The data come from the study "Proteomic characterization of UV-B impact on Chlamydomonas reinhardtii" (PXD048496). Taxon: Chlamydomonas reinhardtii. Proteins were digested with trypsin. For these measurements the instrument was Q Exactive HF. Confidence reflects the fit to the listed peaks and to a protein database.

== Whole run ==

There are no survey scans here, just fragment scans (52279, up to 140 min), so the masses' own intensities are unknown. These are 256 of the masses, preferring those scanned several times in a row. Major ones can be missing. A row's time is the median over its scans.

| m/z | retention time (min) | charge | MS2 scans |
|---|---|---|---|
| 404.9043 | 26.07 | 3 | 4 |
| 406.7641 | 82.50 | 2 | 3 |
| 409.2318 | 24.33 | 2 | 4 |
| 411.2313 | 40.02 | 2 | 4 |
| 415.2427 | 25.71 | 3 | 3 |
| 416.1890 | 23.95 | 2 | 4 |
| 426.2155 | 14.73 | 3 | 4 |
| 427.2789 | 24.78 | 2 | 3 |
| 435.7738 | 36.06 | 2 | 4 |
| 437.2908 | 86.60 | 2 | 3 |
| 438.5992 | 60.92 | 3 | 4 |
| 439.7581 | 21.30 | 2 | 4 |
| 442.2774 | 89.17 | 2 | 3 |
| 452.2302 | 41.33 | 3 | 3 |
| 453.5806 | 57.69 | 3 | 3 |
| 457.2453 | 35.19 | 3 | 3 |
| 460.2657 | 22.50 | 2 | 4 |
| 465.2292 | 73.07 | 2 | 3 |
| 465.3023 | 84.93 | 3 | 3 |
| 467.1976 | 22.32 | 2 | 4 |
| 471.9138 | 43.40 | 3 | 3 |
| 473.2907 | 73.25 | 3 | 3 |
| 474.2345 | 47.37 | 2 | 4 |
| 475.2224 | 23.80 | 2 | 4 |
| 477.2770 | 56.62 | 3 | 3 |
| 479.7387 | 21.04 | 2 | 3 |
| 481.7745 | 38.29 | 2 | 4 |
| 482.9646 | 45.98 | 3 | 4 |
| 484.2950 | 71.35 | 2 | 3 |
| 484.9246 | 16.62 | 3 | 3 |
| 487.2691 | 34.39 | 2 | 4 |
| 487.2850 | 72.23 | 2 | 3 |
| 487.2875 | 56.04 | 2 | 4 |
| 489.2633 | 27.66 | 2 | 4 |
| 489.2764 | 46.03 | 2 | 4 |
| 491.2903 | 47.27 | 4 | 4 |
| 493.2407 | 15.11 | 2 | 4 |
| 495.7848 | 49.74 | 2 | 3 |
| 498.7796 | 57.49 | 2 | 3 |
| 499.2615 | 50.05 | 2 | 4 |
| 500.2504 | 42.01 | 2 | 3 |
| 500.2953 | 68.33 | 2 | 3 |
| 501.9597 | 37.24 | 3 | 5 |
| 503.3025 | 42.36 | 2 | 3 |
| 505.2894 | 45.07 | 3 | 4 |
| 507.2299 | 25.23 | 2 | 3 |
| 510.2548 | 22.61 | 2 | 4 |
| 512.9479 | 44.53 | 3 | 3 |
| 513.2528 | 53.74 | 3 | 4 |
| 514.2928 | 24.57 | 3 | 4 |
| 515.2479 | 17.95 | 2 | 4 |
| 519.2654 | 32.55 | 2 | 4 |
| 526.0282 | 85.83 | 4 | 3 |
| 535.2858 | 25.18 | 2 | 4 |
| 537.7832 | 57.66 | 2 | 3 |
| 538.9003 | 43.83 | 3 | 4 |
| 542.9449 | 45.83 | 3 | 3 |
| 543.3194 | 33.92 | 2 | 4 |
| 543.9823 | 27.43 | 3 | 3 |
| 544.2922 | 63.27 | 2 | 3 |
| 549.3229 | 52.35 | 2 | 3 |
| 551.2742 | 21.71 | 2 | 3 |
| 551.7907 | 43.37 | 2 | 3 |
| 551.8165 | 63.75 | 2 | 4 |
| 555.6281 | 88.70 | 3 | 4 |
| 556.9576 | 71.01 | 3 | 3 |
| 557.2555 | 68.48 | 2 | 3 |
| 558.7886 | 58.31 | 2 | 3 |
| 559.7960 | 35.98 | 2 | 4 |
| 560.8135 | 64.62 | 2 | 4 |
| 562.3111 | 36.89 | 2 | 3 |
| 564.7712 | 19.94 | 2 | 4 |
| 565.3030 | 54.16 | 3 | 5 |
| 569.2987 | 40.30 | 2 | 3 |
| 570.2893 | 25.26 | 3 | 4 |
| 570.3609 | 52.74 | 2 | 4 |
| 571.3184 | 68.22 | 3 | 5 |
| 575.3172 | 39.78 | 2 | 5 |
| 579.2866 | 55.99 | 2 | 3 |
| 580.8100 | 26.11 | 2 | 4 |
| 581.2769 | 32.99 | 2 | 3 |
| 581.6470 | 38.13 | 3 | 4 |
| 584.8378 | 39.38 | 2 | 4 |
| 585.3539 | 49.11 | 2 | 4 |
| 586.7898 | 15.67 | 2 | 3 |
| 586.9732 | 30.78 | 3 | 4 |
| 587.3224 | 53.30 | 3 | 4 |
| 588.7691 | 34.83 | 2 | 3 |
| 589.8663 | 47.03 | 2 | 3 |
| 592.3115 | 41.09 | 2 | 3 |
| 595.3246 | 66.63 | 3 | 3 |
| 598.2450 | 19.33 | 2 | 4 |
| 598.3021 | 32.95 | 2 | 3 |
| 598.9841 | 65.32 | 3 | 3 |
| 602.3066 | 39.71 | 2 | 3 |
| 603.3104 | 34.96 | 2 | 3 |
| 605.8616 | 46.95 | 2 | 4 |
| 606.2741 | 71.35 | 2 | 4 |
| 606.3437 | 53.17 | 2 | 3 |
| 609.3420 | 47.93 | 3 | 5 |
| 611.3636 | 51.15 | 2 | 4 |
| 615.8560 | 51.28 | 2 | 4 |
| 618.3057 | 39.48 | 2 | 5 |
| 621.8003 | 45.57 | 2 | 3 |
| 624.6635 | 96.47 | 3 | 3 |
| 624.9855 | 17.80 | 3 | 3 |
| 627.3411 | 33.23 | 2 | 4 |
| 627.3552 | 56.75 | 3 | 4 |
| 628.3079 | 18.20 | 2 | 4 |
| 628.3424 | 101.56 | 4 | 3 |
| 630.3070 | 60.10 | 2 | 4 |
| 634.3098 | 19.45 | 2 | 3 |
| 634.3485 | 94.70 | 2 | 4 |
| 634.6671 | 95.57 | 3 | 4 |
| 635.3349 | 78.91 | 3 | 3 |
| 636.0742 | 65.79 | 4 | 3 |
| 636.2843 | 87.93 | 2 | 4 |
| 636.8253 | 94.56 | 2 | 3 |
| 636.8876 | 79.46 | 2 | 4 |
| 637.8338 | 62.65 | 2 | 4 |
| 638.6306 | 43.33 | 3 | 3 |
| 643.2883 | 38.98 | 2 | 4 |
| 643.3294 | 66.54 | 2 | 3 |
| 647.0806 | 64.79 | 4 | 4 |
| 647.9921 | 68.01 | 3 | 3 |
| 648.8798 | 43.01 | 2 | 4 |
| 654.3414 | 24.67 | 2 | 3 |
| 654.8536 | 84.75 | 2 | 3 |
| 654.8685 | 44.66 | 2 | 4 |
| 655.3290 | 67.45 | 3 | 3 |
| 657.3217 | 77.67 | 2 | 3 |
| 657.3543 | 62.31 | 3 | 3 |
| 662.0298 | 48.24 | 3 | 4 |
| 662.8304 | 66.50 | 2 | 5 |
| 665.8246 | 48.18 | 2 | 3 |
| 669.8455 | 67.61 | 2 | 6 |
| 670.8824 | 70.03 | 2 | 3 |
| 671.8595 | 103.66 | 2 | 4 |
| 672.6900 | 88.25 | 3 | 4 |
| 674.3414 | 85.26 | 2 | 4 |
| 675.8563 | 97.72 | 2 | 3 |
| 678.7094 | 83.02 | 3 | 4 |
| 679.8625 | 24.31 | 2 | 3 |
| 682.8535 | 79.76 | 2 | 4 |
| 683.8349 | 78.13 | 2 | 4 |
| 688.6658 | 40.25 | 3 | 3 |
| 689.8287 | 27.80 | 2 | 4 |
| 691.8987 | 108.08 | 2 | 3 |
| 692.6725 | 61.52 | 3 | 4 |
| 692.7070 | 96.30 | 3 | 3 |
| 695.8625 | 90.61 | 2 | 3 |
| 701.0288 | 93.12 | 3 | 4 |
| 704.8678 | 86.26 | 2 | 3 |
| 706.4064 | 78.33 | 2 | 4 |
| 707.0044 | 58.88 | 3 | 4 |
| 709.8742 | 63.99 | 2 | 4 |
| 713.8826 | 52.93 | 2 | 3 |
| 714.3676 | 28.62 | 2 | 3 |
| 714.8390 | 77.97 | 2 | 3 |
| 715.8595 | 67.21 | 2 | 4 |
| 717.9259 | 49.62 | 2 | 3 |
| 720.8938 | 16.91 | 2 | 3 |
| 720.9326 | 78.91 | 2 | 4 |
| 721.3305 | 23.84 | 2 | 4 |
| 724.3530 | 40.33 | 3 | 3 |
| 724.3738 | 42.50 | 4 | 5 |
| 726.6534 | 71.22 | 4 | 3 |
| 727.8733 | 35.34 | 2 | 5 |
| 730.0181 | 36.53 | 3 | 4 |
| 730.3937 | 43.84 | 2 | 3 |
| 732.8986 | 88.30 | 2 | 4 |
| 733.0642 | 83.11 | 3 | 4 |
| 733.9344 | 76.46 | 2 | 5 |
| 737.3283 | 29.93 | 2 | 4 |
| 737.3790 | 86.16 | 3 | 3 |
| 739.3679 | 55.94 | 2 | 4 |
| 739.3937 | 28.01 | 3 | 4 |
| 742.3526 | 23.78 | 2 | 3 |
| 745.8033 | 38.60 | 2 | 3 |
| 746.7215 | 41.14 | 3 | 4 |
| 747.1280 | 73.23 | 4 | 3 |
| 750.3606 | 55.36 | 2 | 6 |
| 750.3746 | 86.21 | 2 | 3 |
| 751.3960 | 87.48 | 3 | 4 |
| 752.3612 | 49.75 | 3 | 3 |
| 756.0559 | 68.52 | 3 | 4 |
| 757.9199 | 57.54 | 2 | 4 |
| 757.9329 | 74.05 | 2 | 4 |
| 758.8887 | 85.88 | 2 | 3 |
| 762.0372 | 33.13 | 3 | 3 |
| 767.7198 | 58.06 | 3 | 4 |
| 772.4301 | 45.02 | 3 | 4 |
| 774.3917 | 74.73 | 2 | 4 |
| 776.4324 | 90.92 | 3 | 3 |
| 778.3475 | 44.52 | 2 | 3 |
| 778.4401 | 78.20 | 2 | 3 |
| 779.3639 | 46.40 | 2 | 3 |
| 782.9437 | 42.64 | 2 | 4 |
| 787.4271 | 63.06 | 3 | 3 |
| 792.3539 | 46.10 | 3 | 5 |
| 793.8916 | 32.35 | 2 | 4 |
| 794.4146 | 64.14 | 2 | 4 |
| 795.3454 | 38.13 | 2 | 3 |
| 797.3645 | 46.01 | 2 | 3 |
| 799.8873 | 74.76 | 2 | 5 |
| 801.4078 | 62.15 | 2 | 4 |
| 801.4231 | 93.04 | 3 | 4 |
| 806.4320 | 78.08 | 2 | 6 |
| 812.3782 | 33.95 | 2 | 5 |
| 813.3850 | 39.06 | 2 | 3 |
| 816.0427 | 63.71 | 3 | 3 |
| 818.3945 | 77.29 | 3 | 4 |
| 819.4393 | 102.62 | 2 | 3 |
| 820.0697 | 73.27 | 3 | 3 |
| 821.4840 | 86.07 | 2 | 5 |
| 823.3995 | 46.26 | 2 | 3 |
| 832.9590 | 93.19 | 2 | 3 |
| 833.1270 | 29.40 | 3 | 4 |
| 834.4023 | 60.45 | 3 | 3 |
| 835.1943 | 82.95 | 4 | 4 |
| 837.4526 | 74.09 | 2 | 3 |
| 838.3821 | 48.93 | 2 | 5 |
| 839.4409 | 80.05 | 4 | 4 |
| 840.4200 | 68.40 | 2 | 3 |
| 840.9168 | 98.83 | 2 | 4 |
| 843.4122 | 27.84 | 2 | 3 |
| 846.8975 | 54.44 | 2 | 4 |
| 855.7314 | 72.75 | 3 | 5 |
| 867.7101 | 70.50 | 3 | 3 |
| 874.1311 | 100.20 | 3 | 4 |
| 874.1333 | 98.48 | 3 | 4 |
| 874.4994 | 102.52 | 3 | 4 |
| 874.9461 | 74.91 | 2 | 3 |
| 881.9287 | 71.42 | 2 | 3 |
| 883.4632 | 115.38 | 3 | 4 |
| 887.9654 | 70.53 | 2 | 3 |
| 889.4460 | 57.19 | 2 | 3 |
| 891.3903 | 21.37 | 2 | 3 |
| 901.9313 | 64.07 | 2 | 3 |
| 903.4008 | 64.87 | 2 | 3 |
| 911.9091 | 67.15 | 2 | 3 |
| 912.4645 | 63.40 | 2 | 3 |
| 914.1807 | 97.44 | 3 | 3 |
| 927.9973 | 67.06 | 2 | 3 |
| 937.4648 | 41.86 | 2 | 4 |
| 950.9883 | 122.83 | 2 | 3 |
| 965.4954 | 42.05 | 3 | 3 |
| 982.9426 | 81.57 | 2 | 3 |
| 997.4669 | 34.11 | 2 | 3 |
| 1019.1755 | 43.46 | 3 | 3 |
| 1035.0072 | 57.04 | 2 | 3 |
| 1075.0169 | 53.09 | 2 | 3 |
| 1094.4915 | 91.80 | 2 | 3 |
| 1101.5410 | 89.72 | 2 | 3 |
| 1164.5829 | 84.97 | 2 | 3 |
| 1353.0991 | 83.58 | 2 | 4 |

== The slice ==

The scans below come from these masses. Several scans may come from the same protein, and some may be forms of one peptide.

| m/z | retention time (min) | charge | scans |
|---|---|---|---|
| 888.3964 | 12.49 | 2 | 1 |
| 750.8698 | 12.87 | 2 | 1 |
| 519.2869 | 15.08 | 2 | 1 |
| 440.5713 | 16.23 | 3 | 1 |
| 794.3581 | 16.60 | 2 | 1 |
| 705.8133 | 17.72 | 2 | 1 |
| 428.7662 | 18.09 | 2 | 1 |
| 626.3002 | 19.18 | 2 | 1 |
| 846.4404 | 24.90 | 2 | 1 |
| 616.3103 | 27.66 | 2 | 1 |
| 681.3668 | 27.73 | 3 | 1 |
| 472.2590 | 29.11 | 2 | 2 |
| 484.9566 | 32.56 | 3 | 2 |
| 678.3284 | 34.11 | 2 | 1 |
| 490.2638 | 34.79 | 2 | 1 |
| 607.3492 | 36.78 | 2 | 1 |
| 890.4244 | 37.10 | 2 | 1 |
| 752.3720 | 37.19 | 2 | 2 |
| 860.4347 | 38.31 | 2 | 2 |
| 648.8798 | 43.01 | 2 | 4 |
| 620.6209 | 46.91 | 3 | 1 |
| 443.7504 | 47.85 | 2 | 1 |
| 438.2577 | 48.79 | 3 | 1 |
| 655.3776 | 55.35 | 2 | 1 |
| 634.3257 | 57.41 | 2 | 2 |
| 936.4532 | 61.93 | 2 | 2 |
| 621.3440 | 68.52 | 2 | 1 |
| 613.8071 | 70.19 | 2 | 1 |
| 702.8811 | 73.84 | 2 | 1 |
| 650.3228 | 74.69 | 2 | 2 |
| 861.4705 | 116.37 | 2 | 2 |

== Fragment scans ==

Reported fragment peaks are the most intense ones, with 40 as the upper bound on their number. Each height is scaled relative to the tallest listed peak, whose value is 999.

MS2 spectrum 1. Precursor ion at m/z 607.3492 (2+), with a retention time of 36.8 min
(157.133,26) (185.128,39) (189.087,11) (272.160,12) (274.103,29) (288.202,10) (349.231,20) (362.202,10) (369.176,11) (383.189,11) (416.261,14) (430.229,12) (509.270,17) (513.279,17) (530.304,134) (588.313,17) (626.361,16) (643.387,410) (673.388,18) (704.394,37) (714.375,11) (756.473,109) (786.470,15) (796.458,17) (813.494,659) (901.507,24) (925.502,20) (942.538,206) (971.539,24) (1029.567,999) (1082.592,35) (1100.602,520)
Candidate: IASEGILNQIR, 99%
Peaks accounted for: 288.202 -> y2 | 416.261 -> y3 | 530.304 -> y4 | 643.387 -> y5 | 756.473 -> y6 | 813.494 -> y7 | 942.538 -> y8 | 1029.567 -> y9 | 1100.602 -> y10 | 185.128 -> b2 | 272.160 -> b3 | 513.279 -> y4-NH3 | 626.361 -> y5-NH3 | 925.502 -> y8-NH3 | 1082.592 -> y10-H2O | 383.189 -> b4-H2O | 157.133 -> a2 | 274.103 -> internal SEG

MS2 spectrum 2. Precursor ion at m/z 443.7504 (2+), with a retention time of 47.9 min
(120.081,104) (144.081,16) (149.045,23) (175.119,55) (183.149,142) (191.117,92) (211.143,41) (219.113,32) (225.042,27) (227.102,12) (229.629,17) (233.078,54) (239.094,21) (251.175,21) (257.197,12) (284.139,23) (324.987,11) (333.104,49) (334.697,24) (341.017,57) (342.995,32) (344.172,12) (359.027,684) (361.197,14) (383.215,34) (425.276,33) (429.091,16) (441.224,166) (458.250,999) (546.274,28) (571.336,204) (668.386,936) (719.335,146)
Candidate: FAPLPWR, 99%
Peaks accounted for: 175.119 -> y1 | 361.197 -> y2 | 458.250 -> y3 | 571.336 -> y4 | 668.386 -> y5 | 334.697 -> y5++ | 219.113 -> b2 | 344.172 -> y2-NH3 | 441.224 -> y3-NH3 | 191.117 -> a2 | 183.149 -> internal PL-CO | 211.143 -> internal PL | 284.139 -> internal PW | 120.081 -> imm(F)

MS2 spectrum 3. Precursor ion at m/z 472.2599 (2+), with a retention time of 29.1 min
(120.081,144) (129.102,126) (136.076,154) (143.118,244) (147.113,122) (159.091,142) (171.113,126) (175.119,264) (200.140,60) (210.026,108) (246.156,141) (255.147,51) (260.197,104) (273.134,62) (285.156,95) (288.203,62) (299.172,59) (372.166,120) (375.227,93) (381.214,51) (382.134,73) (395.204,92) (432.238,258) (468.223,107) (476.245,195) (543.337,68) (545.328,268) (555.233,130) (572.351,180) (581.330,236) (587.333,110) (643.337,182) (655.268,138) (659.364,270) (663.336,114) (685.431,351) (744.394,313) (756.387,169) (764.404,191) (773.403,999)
Candidate: AVNWANLR, 90%
Peaks accounted for: 175.119 -> y1 | 288.203 -> y2 | 659.364 -> y5 | 773.403 -> y6 | 171.113 -> b2 | 285.156 -> b3 | 756.387 -> y6-NH3 | 143.118 -> a2 | 299.172 -> internal ANL | 372.166 -> internal NWA | 159.091 -> imm(W)

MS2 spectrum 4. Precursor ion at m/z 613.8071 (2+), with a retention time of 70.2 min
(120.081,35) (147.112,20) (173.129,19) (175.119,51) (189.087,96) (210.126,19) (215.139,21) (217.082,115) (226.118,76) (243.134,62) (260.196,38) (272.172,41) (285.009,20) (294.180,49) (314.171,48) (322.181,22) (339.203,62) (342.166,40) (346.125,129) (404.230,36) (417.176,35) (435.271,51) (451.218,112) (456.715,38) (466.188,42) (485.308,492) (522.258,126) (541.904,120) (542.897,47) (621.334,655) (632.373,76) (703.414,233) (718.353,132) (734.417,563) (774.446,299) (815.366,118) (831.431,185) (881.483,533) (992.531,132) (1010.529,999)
Candidate: SEEFLGEFLR, 99%
Peaks accounted for: 175.119 -> y1 | 435.271 -> y3 | 621.334 -> y5 | 734.417 -> y6 | 881.483 -> y7 | 1010.529 -> y8 | 217.082 -> b2 | 346.125 -> b3 | 189.087 -> a2 | 120.081 -> imm(F)

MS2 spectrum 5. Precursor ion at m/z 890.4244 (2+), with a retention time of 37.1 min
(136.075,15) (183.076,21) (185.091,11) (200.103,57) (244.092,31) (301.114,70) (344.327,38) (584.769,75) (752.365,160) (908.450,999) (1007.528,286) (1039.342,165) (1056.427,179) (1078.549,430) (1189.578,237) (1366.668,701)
Candidate: DQGLC(cam)QAVGVSNFSAAR, 90%
Peaks accounted for: 752.365 -> y7 | 908.450 -> y9 | 1007.528 -> y10 | 1078.549 -> y11 | 1366.668 -> y13 | 244.092 -> b2 | 301.114 -> b3 | 1189.578 -> y12-NH3 | 200.103 -> internal QA

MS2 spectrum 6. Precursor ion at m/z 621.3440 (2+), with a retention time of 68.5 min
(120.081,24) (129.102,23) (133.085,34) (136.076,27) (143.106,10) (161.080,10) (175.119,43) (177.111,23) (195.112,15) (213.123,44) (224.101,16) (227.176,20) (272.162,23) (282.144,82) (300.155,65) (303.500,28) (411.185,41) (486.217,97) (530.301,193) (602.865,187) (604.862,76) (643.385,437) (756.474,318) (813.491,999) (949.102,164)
Relative to scan 1, this peptide measures about 27.99 Da heavier. Shared peaks include that scan's y4, y5, y6 and y7. Moved by the same mass: scan 1's b2 to 213.123, b3 to 300.155.
Candidate: (fo)-IASEGILNQIR, 90%
Peaks accounted for: 175.119 -> y1 | 530.301 -> y4 | 643.385 -> y5 | 756.474 -> y6 | 813.491 -> y7 | 213.123 -> b2 | 300.155 -> b3 | 486.217 -> b5 | 195.112 -> b2-H2O | 282.144 -> b3-H2O | 411.185 -> b4-H2O | 272.162 -> a3 | 227.176 -> internal IL

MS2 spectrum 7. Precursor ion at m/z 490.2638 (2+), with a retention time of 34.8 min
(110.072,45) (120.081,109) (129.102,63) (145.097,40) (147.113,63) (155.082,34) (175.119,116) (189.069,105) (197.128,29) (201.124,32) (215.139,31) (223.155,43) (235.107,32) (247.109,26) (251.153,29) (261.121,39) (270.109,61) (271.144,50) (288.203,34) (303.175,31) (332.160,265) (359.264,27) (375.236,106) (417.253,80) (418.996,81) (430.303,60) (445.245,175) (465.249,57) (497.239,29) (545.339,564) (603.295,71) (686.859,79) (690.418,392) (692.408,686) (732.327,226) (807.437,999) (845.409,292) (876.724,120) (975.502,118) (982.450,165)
Candidate: ATDFGLSIR, 99%
Peaks accounted for: 175.119 -> y1 | 288.203 -> y2 | 375.236 -> y3 | 545.339 -> y5 | 692.408 -> y6 | 807.437 -> y7 | 155.082 -> b2-H2O | 270.109 -> b3-H2O | 145.097 -> a2 | 201.124 -> internal LS | 120.081 -> imm(F)

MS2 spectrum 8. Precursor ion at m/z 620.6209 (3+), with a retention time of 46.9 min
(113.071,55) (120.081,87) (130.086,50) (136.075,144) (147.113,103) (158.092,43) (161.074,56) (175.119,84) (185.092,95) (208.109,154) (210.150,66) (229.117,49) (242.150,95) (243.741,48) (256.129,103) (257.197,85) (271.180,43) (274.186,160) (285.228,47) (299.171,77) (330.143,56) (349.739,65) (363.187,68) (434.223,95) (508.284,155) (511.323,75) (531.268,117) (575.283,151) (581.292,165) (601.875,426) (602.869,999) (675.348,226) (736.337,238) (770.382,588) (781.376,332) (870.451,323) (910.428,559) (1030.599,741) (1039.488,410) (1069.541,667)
Candidate: GMSAYAQLQEAEFASEK, 90%
Peaks accounted for: 147.113 -> y1 | 363.187 -> y3 | 434.223 -> y4 | 581.292 -> y5 | 781.376 -> y7 | 910.428 -> y8 | 130.086 -> y1-NH3 | 161.074 -> a2 | 120.081 -> imm(F) | 136.075 -> imm(Y)

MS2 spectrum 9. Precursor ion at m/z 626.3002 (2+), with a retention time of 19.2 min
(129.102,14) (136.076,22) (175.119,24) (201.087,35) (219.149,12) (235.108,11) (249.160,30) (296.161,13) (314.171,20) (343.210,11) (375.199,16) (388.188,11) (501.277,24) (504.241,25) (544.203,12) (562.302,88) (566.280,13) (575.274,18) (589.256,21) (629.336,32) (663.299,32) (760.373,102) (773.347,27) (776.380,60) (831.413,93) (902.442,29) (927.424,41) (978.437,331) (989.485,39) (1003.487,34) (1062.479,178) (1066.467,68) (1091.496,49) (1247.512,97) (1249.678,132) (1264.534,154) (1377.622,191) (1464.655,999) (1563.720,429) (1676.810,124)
Candidate: DFSAAMQSAPAR, 90%
Peaks accounted for: 175.119 -> y1 | 343.210 -> y3 | 501.277 -> y5 | 629.336 -> y6 | 760.373 -> y7 | 831.413 -> y8 | 902.442 -> y9 | 989.485 -> y10 | 235.108 -> a2

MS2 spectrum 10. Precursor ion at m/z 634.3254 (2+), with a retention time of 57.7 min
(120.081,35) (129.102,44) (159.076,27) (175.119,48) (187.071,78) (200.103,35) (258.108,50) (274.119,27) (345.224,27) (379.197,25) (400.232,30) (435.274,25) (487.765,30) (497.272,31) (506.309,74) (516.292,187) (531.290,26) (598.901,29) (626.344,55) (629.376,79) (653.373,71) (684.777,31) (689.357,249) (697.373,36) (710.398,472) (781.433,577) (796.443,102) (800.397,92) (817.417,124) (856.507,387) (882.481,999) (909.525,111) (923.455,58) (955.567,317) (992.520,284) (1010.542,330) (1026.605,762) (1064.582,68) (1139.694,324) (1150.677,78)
Candidate: DAAQTAGFAFLR, 99%
Peaks accounted for: 175.119 -> y1 | 435.274 -> y3 | 506.309 -> y4 | 653.373 -> y5 | 710.398 -> y6 | 781.433 -> y7 | 882.481 -> y8 | 1010.542 -> y9 | 187.071 -> b2 | 258.108 -> b3 | 992.520 -> y9-H2O | 159.076 -> a2 | 200.103 -> internal AQ | 120.081 -> imm(F)
Likely also present: KLAVNLIPFPR (2+, m/z 634.40): 516.292 -> y4 | 629.376 -> y5 | 856.507 -> y7 | 955.567 -> y8 | 1026.605 -> y9 | 1139.694 -> y10

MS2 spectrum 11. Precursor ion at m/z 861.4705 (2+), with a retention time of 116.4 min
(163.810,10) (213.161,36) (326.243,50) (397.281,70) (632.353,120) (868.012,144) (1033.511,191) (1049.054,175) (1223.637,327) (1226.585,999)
Candidate: VILAVPDISMVDFFR, 90%
Peaks accounted for: 1226.585 -> y10 | 213.161 -> b2 | 326.243 -> b3 | 397.281 -> b4

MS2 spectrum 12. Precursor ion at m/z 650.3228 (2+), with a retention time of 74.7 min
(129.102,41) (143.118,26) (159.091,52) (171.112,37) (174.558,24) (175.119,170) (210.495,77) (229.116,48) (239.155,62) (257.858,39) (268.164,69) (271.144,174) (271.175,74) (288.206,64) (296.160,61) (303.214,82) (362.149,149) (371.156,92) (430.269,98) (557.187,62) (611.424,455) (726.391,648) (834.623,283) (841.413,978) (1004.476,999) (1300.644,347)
Candidate: (pyro)-QAIYDFFEKR, 99%
Peaks accounted for: 175.119 -> y1 | 303.214 -> y2 | 726.391 -> y5 | 841.413 -> y6 | 1004.476 -> y7 | 296.160 -> b3 | 268.164 -> a3

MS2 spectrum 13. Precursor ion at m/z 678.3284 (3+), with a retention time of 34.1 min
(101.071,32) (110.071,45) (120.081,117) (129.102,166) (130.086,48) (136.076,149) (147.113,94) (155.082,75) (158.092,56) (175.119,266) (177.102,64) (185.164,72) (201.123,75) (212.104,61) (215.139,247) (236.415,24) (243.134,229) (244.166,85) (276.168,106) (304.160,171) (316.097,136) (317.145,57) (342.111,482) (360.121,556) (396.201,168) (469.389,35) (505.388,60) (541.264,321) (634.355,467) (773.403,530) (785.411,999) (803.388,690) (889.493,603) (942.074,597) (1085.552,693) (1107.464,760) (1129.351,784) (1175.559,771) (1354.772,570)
Candidate: unidentified

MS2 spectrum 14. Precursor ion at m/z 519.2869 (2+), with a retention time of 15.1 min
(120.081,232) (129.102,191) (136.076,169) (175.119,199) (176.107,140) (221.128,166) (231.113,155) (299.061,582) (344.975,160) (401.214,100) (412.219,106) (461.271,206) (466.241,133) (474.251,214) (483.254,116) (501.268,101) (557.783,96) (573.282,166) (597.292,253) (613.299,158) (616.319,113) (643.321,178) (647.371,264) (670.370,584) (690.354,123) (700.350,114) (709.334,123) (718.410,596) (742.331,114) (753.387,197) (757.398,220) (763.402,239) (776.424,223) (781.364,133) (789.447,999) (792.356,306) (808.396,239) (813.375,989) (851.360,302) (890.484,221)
Candidate: FTAASVTAAAK, 99%
Peaks accounted for: 461.271 -> y5 | 647.371 -> y7 | 718.410 -> y8 | 789.447 -> y9 | 890.484 -> y10 | 129.102 -> y1-H2O | 231.113 -> b2-H2O | 221.128 -> a2 | 120.081 -> imm(F)

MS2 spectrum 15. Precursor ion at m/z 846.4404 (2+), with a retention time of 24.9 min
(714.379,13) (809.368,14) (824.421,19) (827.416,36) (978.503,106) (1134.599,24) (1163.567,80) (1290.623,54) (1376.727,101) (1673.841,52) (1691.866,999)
Candidate: SLDIERPTYTNLNR, 90%
Peaks accounted for: 978.503 -> y8 | 1134.599 -> y9 | 1376.727 -> y11 | 714.379 -> b6 | 1290.623 -> b11 | 1691.866 -> p

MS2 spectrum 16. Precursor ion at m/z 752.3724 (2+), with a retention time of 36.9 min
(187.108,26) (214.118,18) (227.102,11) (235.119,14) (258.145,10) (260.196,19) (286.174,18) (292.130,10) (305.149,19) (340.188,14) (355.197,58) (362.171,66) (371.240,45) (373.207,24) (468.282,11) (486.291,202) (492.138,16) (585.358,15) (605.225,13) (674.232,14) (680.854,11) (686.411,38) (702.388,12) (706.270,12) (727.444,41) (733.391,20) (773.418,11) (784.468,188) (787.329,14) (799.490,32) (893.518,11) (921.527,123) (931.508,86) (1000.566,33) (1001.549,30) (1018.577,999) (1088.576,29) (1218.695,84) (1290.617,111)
Candidate: NVSDC(cam)EITVPEIK, 99%
Peaks accounted for: 260.196 -> y2 | 486.291 -> y4 | 585.358 -> y5 | 686.411 -> y6 | 799.490 -> y7 | 1290.617 -> y11 | 214.118 -> b2 | 468.282 -> y4-H2O
Likely also present: SVVSIPHGPSIIAAR (2+, m/z 752.44): 187.108 -> b2 | 286.174 -> b3 | 373.207 -> b4 | 727.444 -> y7 | 784.468 -> y8 | 921.527 -> y9 | 1018.577 -> y10 | 1218.695 -> y12

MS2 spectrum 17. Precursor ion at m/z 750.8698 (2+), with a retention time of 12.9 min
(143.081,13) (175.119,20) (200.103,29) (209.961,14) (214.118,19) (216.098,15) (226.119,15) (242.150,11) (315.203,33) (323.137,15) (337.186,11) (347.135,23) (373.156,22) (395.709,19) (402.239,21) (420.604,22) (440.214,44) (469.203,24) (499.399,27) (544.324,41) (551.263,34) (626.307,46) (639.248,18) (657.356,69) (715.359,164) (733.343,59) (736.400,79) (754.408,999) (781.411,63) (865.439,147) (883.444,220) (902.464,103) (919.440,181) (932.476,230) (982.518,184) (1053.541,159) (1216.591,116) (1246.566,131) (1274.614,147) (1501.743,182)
Candidate: GAAM(ox)TAVEPPTGSPAK, 99%
Peaks accounted for: 315.203 -> y3 | 402.239 -> y4 | 657.356 -> y7 | 754.408 -> y8 | 883.444 -> y9 | 982.518 -> y10 | 1053.541 -> y11 | 200.103 -> b3 | 347.135 -> b4 | 736.400 -> y8-H2O | 865.439 -> y9-H2O | 143.081 -> internal AA | 440.214 -> internal PPTGS

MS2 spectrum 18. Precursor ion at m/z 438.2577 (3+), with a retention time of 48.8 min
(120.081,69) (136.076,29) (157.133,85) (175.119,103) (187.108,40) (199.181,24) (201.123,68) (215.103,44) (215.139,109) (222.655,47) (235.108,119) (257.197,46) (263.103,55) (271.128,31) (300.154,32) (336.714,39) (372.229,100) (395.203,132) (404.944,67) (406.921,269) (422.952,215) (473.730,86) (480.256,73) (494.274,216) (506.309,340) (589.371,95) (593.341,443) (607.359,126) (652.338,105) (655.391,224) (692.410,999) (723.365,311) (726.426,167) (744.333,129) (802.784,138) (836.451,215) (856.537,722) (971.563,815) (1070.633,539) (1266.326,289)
Candidate: EIVDLALDRIR, 99%
Peaks accounted for: 175.119 -> y1 | 222.655 -> y3++ | 336.714 -> y5++ | 372.229 -> y6++ | 856.537 -> y7 | 971.563 -> y8 | 1070.633 -> y9 | 655.391 -> y5-NH3 | 726.426 -> y6-NH3 | 215.139 -> a2 | 300.154 -> internal DLA

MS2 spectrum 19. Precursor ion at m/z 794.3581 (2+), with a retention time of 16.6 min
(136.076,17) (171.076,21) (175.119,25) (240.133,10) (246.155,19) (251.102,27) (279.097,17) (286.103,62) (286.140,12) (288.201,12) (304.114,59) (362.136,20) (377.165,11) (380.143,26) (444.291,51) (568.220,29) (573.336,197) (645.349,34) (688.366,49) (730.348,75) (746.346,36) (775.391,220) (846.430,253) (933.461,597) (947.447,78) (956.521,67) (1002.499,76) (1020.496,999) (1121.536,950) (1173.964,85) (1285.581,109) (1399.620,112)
Candidate: STDYTSSASDEGVLR, 99%
Peaks accounted for: 175.119 -> y1 | 288.201 -> y2 | 444.291 -> y4 | 573.336 -> y5 | 688.366 -> y6 | 775.391 -> y7 | 846.430 -> y8 | 933.461 -> y9 | 1020.496 -> y10 | 1121.536 -> y11 | 1399.620 -> y13 | 304.114 -> b3 | 568.220 -> b5 | 1002.499 -> y10-H2O | 171.076 -> b2-H2O | 286.103 -> b3-H2O | 251.102 -> internal DY-CO | 279.097 -> internal DY | 286.140 -> internal EGV | 362.136 -> internal TDY-H2O | 380.143 -> internal TDY | 136.076 -> imm(Y)

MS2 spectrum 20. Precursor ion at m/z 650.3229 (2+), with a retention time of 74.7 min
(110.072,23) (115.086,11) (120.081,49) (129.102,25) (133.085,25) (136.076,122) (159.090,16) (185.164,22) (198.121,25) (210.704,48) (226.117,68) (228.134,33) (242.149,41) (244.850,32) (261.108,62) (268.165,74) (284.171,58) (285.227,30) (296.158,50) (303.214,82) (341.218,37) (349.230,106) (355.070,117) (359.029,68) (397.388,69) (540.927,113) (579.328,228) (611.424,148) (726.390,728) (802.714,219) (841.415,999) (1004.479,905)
The same precursor as scan 12 and at about the same time. The peaks in common include scan 12's b3, y2, y5, y6 and y7.
Candidate: (pyro)-QAIYDFFEKR, 99%
Peaks accounted for: 303.214 -> y2 | 579.328 -> y4 | 726.390 -> y5 | 841.415 -> y6 | 1004.479 -> y7 | 296.158 -> b3 | 268.165 -> a3 | 120.081 -> imm(F) | 136.076 -> imm(Y)

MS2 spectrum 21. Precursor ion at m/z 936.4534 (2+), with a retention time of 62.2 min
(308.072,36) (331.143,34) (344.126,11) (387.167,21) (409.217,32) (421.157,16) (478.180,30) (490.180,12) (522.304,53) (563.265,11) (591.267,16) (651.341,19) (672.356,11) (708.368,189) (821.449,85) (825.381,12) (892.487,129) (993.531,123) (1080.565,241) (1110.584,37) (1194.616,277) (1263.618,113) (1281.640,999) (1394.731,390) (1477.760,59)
Candidate: AVC(cam)M(ox)ISNSTAIGEIFSR, 99%
Peaks accounted for: 409.217 -> y3 | 522.304 -> y4 | 651.341 -> y5 | 708.368 -> y6 | 821.449 -> y7 | 892.487 -> y8 | 993.531 -> y9 | 1080.565 -> y10 | 1194.616 -> y11 | 1281.640 -> y12 | 1394.731 -> y13 | 331.143 -> b3 | 478.180 -> b4 | 591.267 -> b5 | 1263.618 -> y12-H2O | 1477.760 -> y14-CH4SO | 563.265 -> a5 | 308.072 -> internal C(cam)M(ox) | 421.157 -> internal C(cam)M(ox)I

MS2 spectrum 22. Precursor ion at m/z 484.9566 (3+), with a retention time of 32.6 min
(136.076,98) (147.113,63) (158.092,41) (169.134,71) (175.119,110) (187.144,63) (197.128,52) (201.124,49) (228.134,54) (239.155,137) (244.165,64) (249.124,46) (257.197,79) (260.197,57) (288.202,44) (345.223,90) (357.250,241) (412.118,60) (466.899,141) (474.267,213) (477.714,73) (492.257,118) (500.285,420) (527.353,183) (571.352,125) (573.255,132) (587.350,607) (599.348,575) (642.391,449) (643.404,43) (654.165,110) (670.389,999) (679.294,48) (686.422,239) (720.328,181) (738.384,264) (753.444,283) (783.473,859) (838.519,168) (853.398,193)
Candidate: RLTEVAPVIEAVR, 99%
Peaks accounted for: 175.119 -> y1 | 345.223 -> y3 | 474.267 -> y4 | 587.350 -> y5 | 686.422 -> y6 | 783.473 -> y7 | 500.285 -> b4 | 599.348 -> b5 | 670.389 -> b6 | 158.092 -> y1-NH3 | 642.391 -> a6 | 169.134 -> internal PV-CO | 197.128 -> internal PV

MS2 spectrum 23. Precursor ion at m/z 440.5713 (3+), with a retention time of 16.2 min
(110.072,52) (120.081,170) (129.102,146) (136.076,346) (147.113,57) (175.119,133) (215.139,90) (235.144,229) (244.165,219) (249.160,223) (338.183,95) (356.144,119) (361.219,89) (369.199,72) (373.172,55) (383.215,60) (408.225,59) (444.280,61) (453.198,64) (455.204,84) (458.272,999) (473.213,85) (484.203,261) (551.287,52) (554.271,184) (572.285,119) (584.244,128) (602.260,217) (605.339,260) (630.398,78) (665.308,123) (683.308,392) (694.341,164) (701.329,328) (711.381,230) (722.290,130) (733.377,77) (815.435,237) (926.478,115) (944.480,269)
Candidate: VYIEAYHTVPK, 99%
Peaks accounted for: 147.113 -> y1 | 244.165 -> y2 | 444.280 -> y4 | 815.435 -> y7 | 408.225 -> y7++ | 944.480 -> y8 | 129.102 -> y1-H2O | 926.478 -> y8-H2O | 235.144 -> a2 | 338.183 -> internal HTV | 473.213 -> internal AYHT | 110.072 -> imm(H) | 136.076 -> imm(Y)

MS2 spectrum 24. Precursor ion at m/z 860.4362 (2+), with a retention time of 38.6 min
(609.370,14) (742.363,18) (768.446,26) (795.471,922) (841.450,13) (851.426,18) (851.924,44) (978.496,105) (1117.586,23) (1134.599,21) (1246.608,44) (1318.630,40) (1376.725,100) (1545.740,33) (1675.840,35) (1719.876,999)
Candidate: (fo)-SLDIERPTYTNLNR, 35%; another sequence or form, 65%
Peaks accounted for: 978.496 -> y8 | 1134.599 -> y9 | 1376.725 -> y11 | 742.363 -> b6 | 1318.630 -> b11 | 1545.740 -> b13 | 1117.586 -> y9-NH3 | 1246.608 -> y10-NH3 | 851.426 -> p-H2O++ | 851.924 -> p-NH3++

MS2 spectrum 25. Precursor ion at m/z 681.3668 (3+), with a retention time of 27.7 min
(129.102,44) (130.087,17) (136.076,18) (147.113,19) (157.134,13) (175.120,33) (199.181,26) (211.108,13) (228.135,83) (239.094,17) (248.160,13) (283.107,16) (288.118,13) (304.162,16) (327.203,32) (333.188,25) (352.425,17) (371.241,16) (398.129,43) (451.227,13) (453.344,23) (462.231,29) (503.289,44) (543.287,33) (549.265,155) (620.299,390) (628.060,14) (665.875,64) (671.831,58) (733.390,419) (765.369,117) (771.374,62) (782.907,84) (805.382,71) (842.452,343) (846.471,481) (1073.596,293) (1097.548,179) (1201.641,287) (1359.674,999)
Candidate: INVAEADKQQVILASEASR, 99%
Peaks accounted for: 175.120 -> y1 | 333.188 -> y3 | 462.231 -> y4 | 549.265 -> y5 | 620.299 -> y6 | 733.390 -> y7 | 846.471 -> y8 | 1073.596 -> y10 | 1201.641 -> y11 | 228.135 -> b2 | 327.203 -> b3 | 1097.548 -> b10 | 211.108 -> b2-NH3 | 288.118 -> internal ASE

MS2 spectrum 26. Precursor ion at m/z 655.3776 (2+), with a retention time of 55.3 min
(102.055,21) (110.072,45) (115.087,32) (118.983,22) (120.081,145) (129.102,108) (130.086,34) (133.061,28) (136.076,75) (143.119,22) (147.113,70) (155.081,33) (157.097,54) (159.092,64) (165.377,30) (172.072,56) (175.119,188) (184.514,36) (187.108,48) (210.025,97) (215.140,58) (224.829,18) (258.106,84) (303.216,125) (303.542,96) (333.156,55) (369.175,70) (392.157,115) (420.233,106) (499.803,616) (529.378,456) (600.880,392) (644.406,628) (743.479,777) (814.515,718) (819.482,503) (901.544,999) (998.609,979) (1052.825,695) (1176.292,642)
Candidate: (pyro)-QLSPSAVDLLKR, 99%
Peaks accounted for: 175.119 -> y1 | 303.216 -> y2 | 529.378 -> y4 | 644.406 -> y5 | 743.479 -> y6 | 814.515 -> y7 | 901.544 -> y8 | 998.609 -> y9 | 499.803 -> y9++

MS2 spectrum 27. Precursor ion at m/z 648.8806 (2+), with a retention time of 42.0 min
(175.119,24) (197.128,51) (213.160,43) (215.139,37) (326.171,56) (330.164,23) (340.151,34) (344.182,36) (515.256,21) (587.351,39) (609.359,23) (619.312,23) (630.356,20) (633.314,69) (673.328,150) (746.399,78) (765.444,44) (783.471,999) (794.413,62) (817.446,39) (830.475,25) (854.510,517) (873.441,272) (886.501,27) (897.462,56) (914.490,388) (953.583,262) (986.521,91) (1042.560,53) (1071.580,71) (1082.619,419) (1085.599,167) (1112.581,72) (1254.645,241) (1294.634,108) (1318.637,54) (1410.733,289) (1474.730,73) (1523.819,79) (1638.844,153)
Against scan 22, the neutral mass is about 156.10 Da lighter. Shared peaks include that scan's y1, y5 and y7. Shifted by that mass: scan 22's b4 to 344.182 (b3 here).
Candidate: LTEVAPVIEAVR, 99%
Peaks accounted for: 175.119 -> y1 | 587.351 -> y5 | 783.471 -> y7 | 854.510 -> y8 | 953.583 -> y9 | 1082.619 -> y10 | 215.139 -> b2 | 344.182 -> b3 | 197.128 -> b2-H2O | 326.171 -> b3-H2O | 213.160 -> internal VI | 330.164 -> internal TEV | 609.359 -> internal PVIEAV

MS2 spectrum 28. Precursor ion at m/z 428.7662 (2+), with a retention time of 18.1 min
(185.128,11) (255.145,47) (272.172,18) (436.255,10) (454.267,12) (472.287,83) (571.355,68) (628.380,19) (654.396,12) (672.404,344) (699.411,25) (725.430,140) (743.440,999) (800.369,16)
Candidate: LATAKPGAK, 80%; another sequence or form, 20%
Peaks accounted for: 571.355 -> y6 | 672.404 -> y7 | 743.440 -> y8 | 185.128 -> b2 | 654.396 -> y7-H2O | 725.430 -> y8-H2O

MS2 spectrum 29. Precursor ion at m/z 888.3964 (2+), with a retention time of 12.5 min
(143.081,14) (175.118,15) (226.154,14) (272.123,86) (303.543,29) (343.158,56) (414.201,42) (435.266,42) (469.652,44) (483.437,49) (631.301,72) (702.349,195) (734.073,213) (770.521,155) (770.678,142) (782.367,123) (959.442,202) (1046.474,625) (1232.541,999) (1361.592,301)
Candidate: AAEAAEGESAADAAGAEGAR picked at isotope +1, 90%
Peaks accounted for: 175.118 -> y1 | 702.349 -> y8 | 959.442 -> y11 | 1046.474 -> y12 | 1232.541 -> y14 | 1361.592 -> y15 | 143.081 -> b2 | 272.123 -> b3 | 343.158 -> b4 | 414.201 -> b5

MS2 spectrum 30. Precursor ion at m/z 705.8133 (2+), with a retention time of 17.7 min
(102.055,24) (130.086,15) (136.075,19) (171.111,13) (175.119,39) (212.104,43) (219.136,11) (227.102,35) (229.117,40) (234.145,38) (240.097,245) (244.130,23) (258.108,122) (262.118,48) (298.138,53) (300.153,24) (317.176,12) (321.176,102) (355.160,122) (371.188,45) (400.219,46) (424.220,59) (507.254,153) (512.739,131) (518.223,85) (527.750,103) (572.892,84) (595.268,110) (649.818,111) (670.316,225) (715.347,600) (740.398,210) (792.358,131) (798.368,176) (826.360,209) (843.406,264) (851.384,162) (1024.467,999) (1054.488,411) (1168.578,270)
Candidate: EQEPEQYWSSK, 99%
Peaks accounted for: 234.145 -> y2 | 321.176 -> y3 | 507.254 -> y4 | 670.316 -> y5 | 798.368 -> y6 | 1024.467 -> y8 | 512.739 -> y8++ | 258.108 -> b2 | 130.086 -> y1-NH3 | 240.097 -> b2-H2O | 102.055 -> a1 | 227.102 -> internal EP | 355.160 -> internal QEP | 518.223 -> internal PEQY | 136.075 -> imm(Y)

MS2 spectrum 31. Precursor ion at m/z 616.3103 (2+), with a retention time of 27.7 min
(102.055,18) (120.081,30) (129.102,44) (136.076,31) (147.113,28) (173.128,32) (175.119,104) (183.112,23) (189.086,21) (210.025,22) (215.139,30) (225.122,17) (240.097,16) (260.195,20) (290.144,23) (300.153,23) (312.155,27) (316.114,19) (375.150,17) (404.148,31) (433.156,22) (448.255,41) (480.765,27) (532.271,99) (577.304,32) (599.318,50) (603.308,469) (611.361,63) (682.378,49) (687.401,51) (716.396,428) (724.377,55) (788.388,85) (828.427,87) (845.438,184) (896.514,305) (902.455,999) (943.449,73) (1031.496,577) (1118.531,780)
Candidate: LSEGEIAELDR, 99%
Peaks accounted for: 175.119 -> y1 | 290.144 -> y2 | 532.271 -> y4 | 603.308 -> y5 | 716.396 -> y6 | 845.438 -> y7 | 902.455 -> y8 | 1031.496 -> y9 | 1118.531 -> y10 | 183.112 -> b2-H2O | 312.155 -> b3-H2O | 173.128 -> a2 | 300.153 -> internal GEI | 316.114 -> internal EGE | 102.055 -> imm(E)

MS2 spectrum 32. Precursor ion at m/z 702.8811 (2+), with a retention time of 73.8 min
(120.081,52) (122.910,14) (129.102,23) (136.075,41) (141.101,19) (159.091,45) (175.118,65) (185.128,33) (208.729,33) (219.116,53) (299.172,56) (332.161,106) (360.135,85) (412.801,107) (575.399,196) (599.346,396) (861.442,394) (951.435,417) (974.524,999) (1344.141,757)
Candidate: LAM(ox)VLFDVPDIR, 99%
Peaks accounted for: 175.118 -> y1 | 599.346 -> y5 | 861.442 -> y7 | 974.524 -> y8 | 185.128 -> b2 | 332.161 -> b3 | 120.081 -> imm(F)

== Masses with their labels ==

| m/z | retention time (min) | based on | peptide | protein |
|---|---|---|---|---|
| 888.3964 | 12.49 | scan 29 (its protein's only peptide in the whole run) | AAEAAEGESAADAAGAEGAR picked at isotope +1 | DUF7798 domain-containing protein (A0A2K3DR72) (rests on one peptide) |
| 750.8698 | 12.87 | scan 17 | GAAM(ox)TAVEPPTGSPAK | Flagellar associated protein (A0A2K3D764) |
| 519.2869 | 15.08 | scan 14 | FTAASVTAAAK | NADP-dependent oxidoreductase domain-containing protein (A0A2K3DQI7) |
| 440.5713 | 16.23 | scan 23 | VYIEAYHTVPK | Channelopsin 1 (A0A2K3CXC9) |
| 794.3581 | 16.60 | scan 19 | STDYTSSASDEGVLR | Uncharacterized protein (A0A2K3DI58) |
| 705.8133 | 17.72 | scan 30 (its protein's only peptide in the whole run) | EQEPEQYWSSK | Uncharacterized protein (A8J2N2) (rests on one peptide) |
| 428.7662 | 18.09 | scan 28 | LATAKPGAK (uncertain) | - |
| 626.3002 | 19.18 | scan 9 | DFSAAMQSAPAR | Flagellar associated protein (A0A2K3D764) |
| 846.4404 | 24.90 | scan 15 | SLDIERPTYTNLNR | TUBA1 (or a close relative) |
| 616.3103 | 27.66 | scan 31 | LSEGEIAELDR | NADP-dependent oxidoreductase domain-containing protein (A0A2K3DQI7) |
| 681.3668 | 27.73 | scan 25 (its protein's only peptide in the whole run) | INVAEADKQQVILASEASR | Band 7 domain-containing protein (A0A2K3CNF3) (rests on one peptide) |
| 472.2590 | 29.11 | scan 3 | AVNWANLR | magnesium chelatase (A8I7P5) |
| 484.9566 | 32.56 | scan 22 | RLTEVAPVIEAVR | NADP-dependent oxidoreductase domain-containing protein (A0A2K3DQI7) |
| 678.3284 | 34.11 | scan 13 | no label | - |
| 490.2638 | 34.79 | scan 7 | ATDFGLSIR | Uncharacterized protein (A0A2K3DI58) |
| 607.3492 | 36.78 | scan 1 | IASEGILNQIR | Large ribosomal subunit protein bL9c (A0A2K3D5T7) |
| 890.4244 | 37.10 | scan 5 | DQGLC(cam)QAVGVSNFSAAR | NADP-dependent oxidoreductase domain-containing protein (A0A2K3DQI7) |
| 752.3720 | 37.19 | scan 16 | NVSDC(cam)EITVPEIK | Large ribosomal subunit protein bL9c (A0A2K3D5T7) |
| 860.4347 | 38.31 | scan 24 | (fo)-SLDIERPTYTNLNR (only a guess) | TUBA1 (or a close relative), if the peptide is right |
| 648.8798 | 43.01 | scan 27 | LTEVAPVIEAVR | NADP-dependent oxidoreductase domain-containing protein (A0A2K3DQI7) |
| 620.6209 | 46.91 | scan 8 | GMSAYAQLQEAEFASEK | isocitrate lyase (A8J244) |
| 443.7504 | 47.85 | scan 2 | FAPLPWR | NADP-dependent oxidoreductase domain-containing protein (A0A2K3DQI7) |
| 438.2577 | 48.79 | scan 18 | EIVDLALDRIR | TUBA1 (or a close relative) |
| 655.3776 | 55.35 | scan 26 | (pyro)-QLSPSAVDLLKR | Uncharacterized protein (A0A2K3DI58) |
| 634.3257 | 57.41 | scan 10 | DAAQTAGFAFLR | Uncharacterized protein (A8JG73) |
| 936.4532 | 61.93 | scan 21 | AVC(cam)M(ox)ISNSTAIGEIFSR | TUBA1 (or a close relative) |
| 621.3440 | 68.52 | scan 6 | (fo)-IASEGILNQIR | Large ribosomal subunit protein bL9c (A0A2K3D5T7) |
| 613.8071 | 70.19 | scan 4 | SEEFLGEFLR | NADP-dependent oxidoreductase domain-containing protein (A0A2K3DQI7) |
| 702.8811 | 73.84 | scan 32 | LAM(ox)VLFDVPDIR | phenylalanine--tRNA ligase (A0A2K3E0H7) |
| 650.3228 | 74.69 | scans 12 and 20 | (pyro)-QAIYDFFEKR | phenylalanine--tRNA ligase (A0A2K3E0H7) |
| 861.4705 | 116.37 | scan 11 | VILAVPDISMVDFFR | Channelopsin 1 (A0A2K3CXC9) |

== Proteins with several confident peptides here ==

- Scans 1, 6 and 16: 2 peptides of Large ribosomal subunit protein bL9c (CHLRE_12g556050v5, A0A2K3D5T7). These scans cover residues 74-84 and 146-158 of its 200 residues.
- Scans 2, 4, 5, 14, 22, 27 and 31: 7 peptides of NADP-dependent oxidoreductase domain-containing protein (CHLRE_06g294450v5, A0A2K3DQI7). These scans cover residues 113-122, 137-154, 194-210, 289-301 and 347-357 of its 373 residues.
- Scans 7, 19 and 26: 3 peptides of Uncharacterized protein (CHLRE_08g382800v5, A0A2K3DI58). These scans cover residues 92-106, 277-285 and 365-376 of its 686 residues.
- Scans 9 and 17: 2 peptides of Flagellar associated protein (CHLRE_11g467531v5, A0A2K3D764). These scans cover residues 216-227 and 387-402 of its 421 residues.
- Scans 11 and 23: 2 peptides of Channelopsin 1 (CHLRE_14g611300v5, A0A2K3CXC9). These scans cover residues 241-251 and 431-445 of its 719 residues.
- Scans 12, 20 and 32: 2 peptides of phenylalanine--tRNA ligase (CHLRE_02g079600v5, A0A2K3E0H7). These scans cover residues 107-116 and 306-317 of its 434 residues.
- Scans 15, 18 and 21: 3 peptides of Tubulin alpha-1 chain (TUBA1, P09204). These scans cover residues 113-123, 216-229 and 374-390 of its 451 residues. Each could also come from a close relative. Scan 24 may belong here too.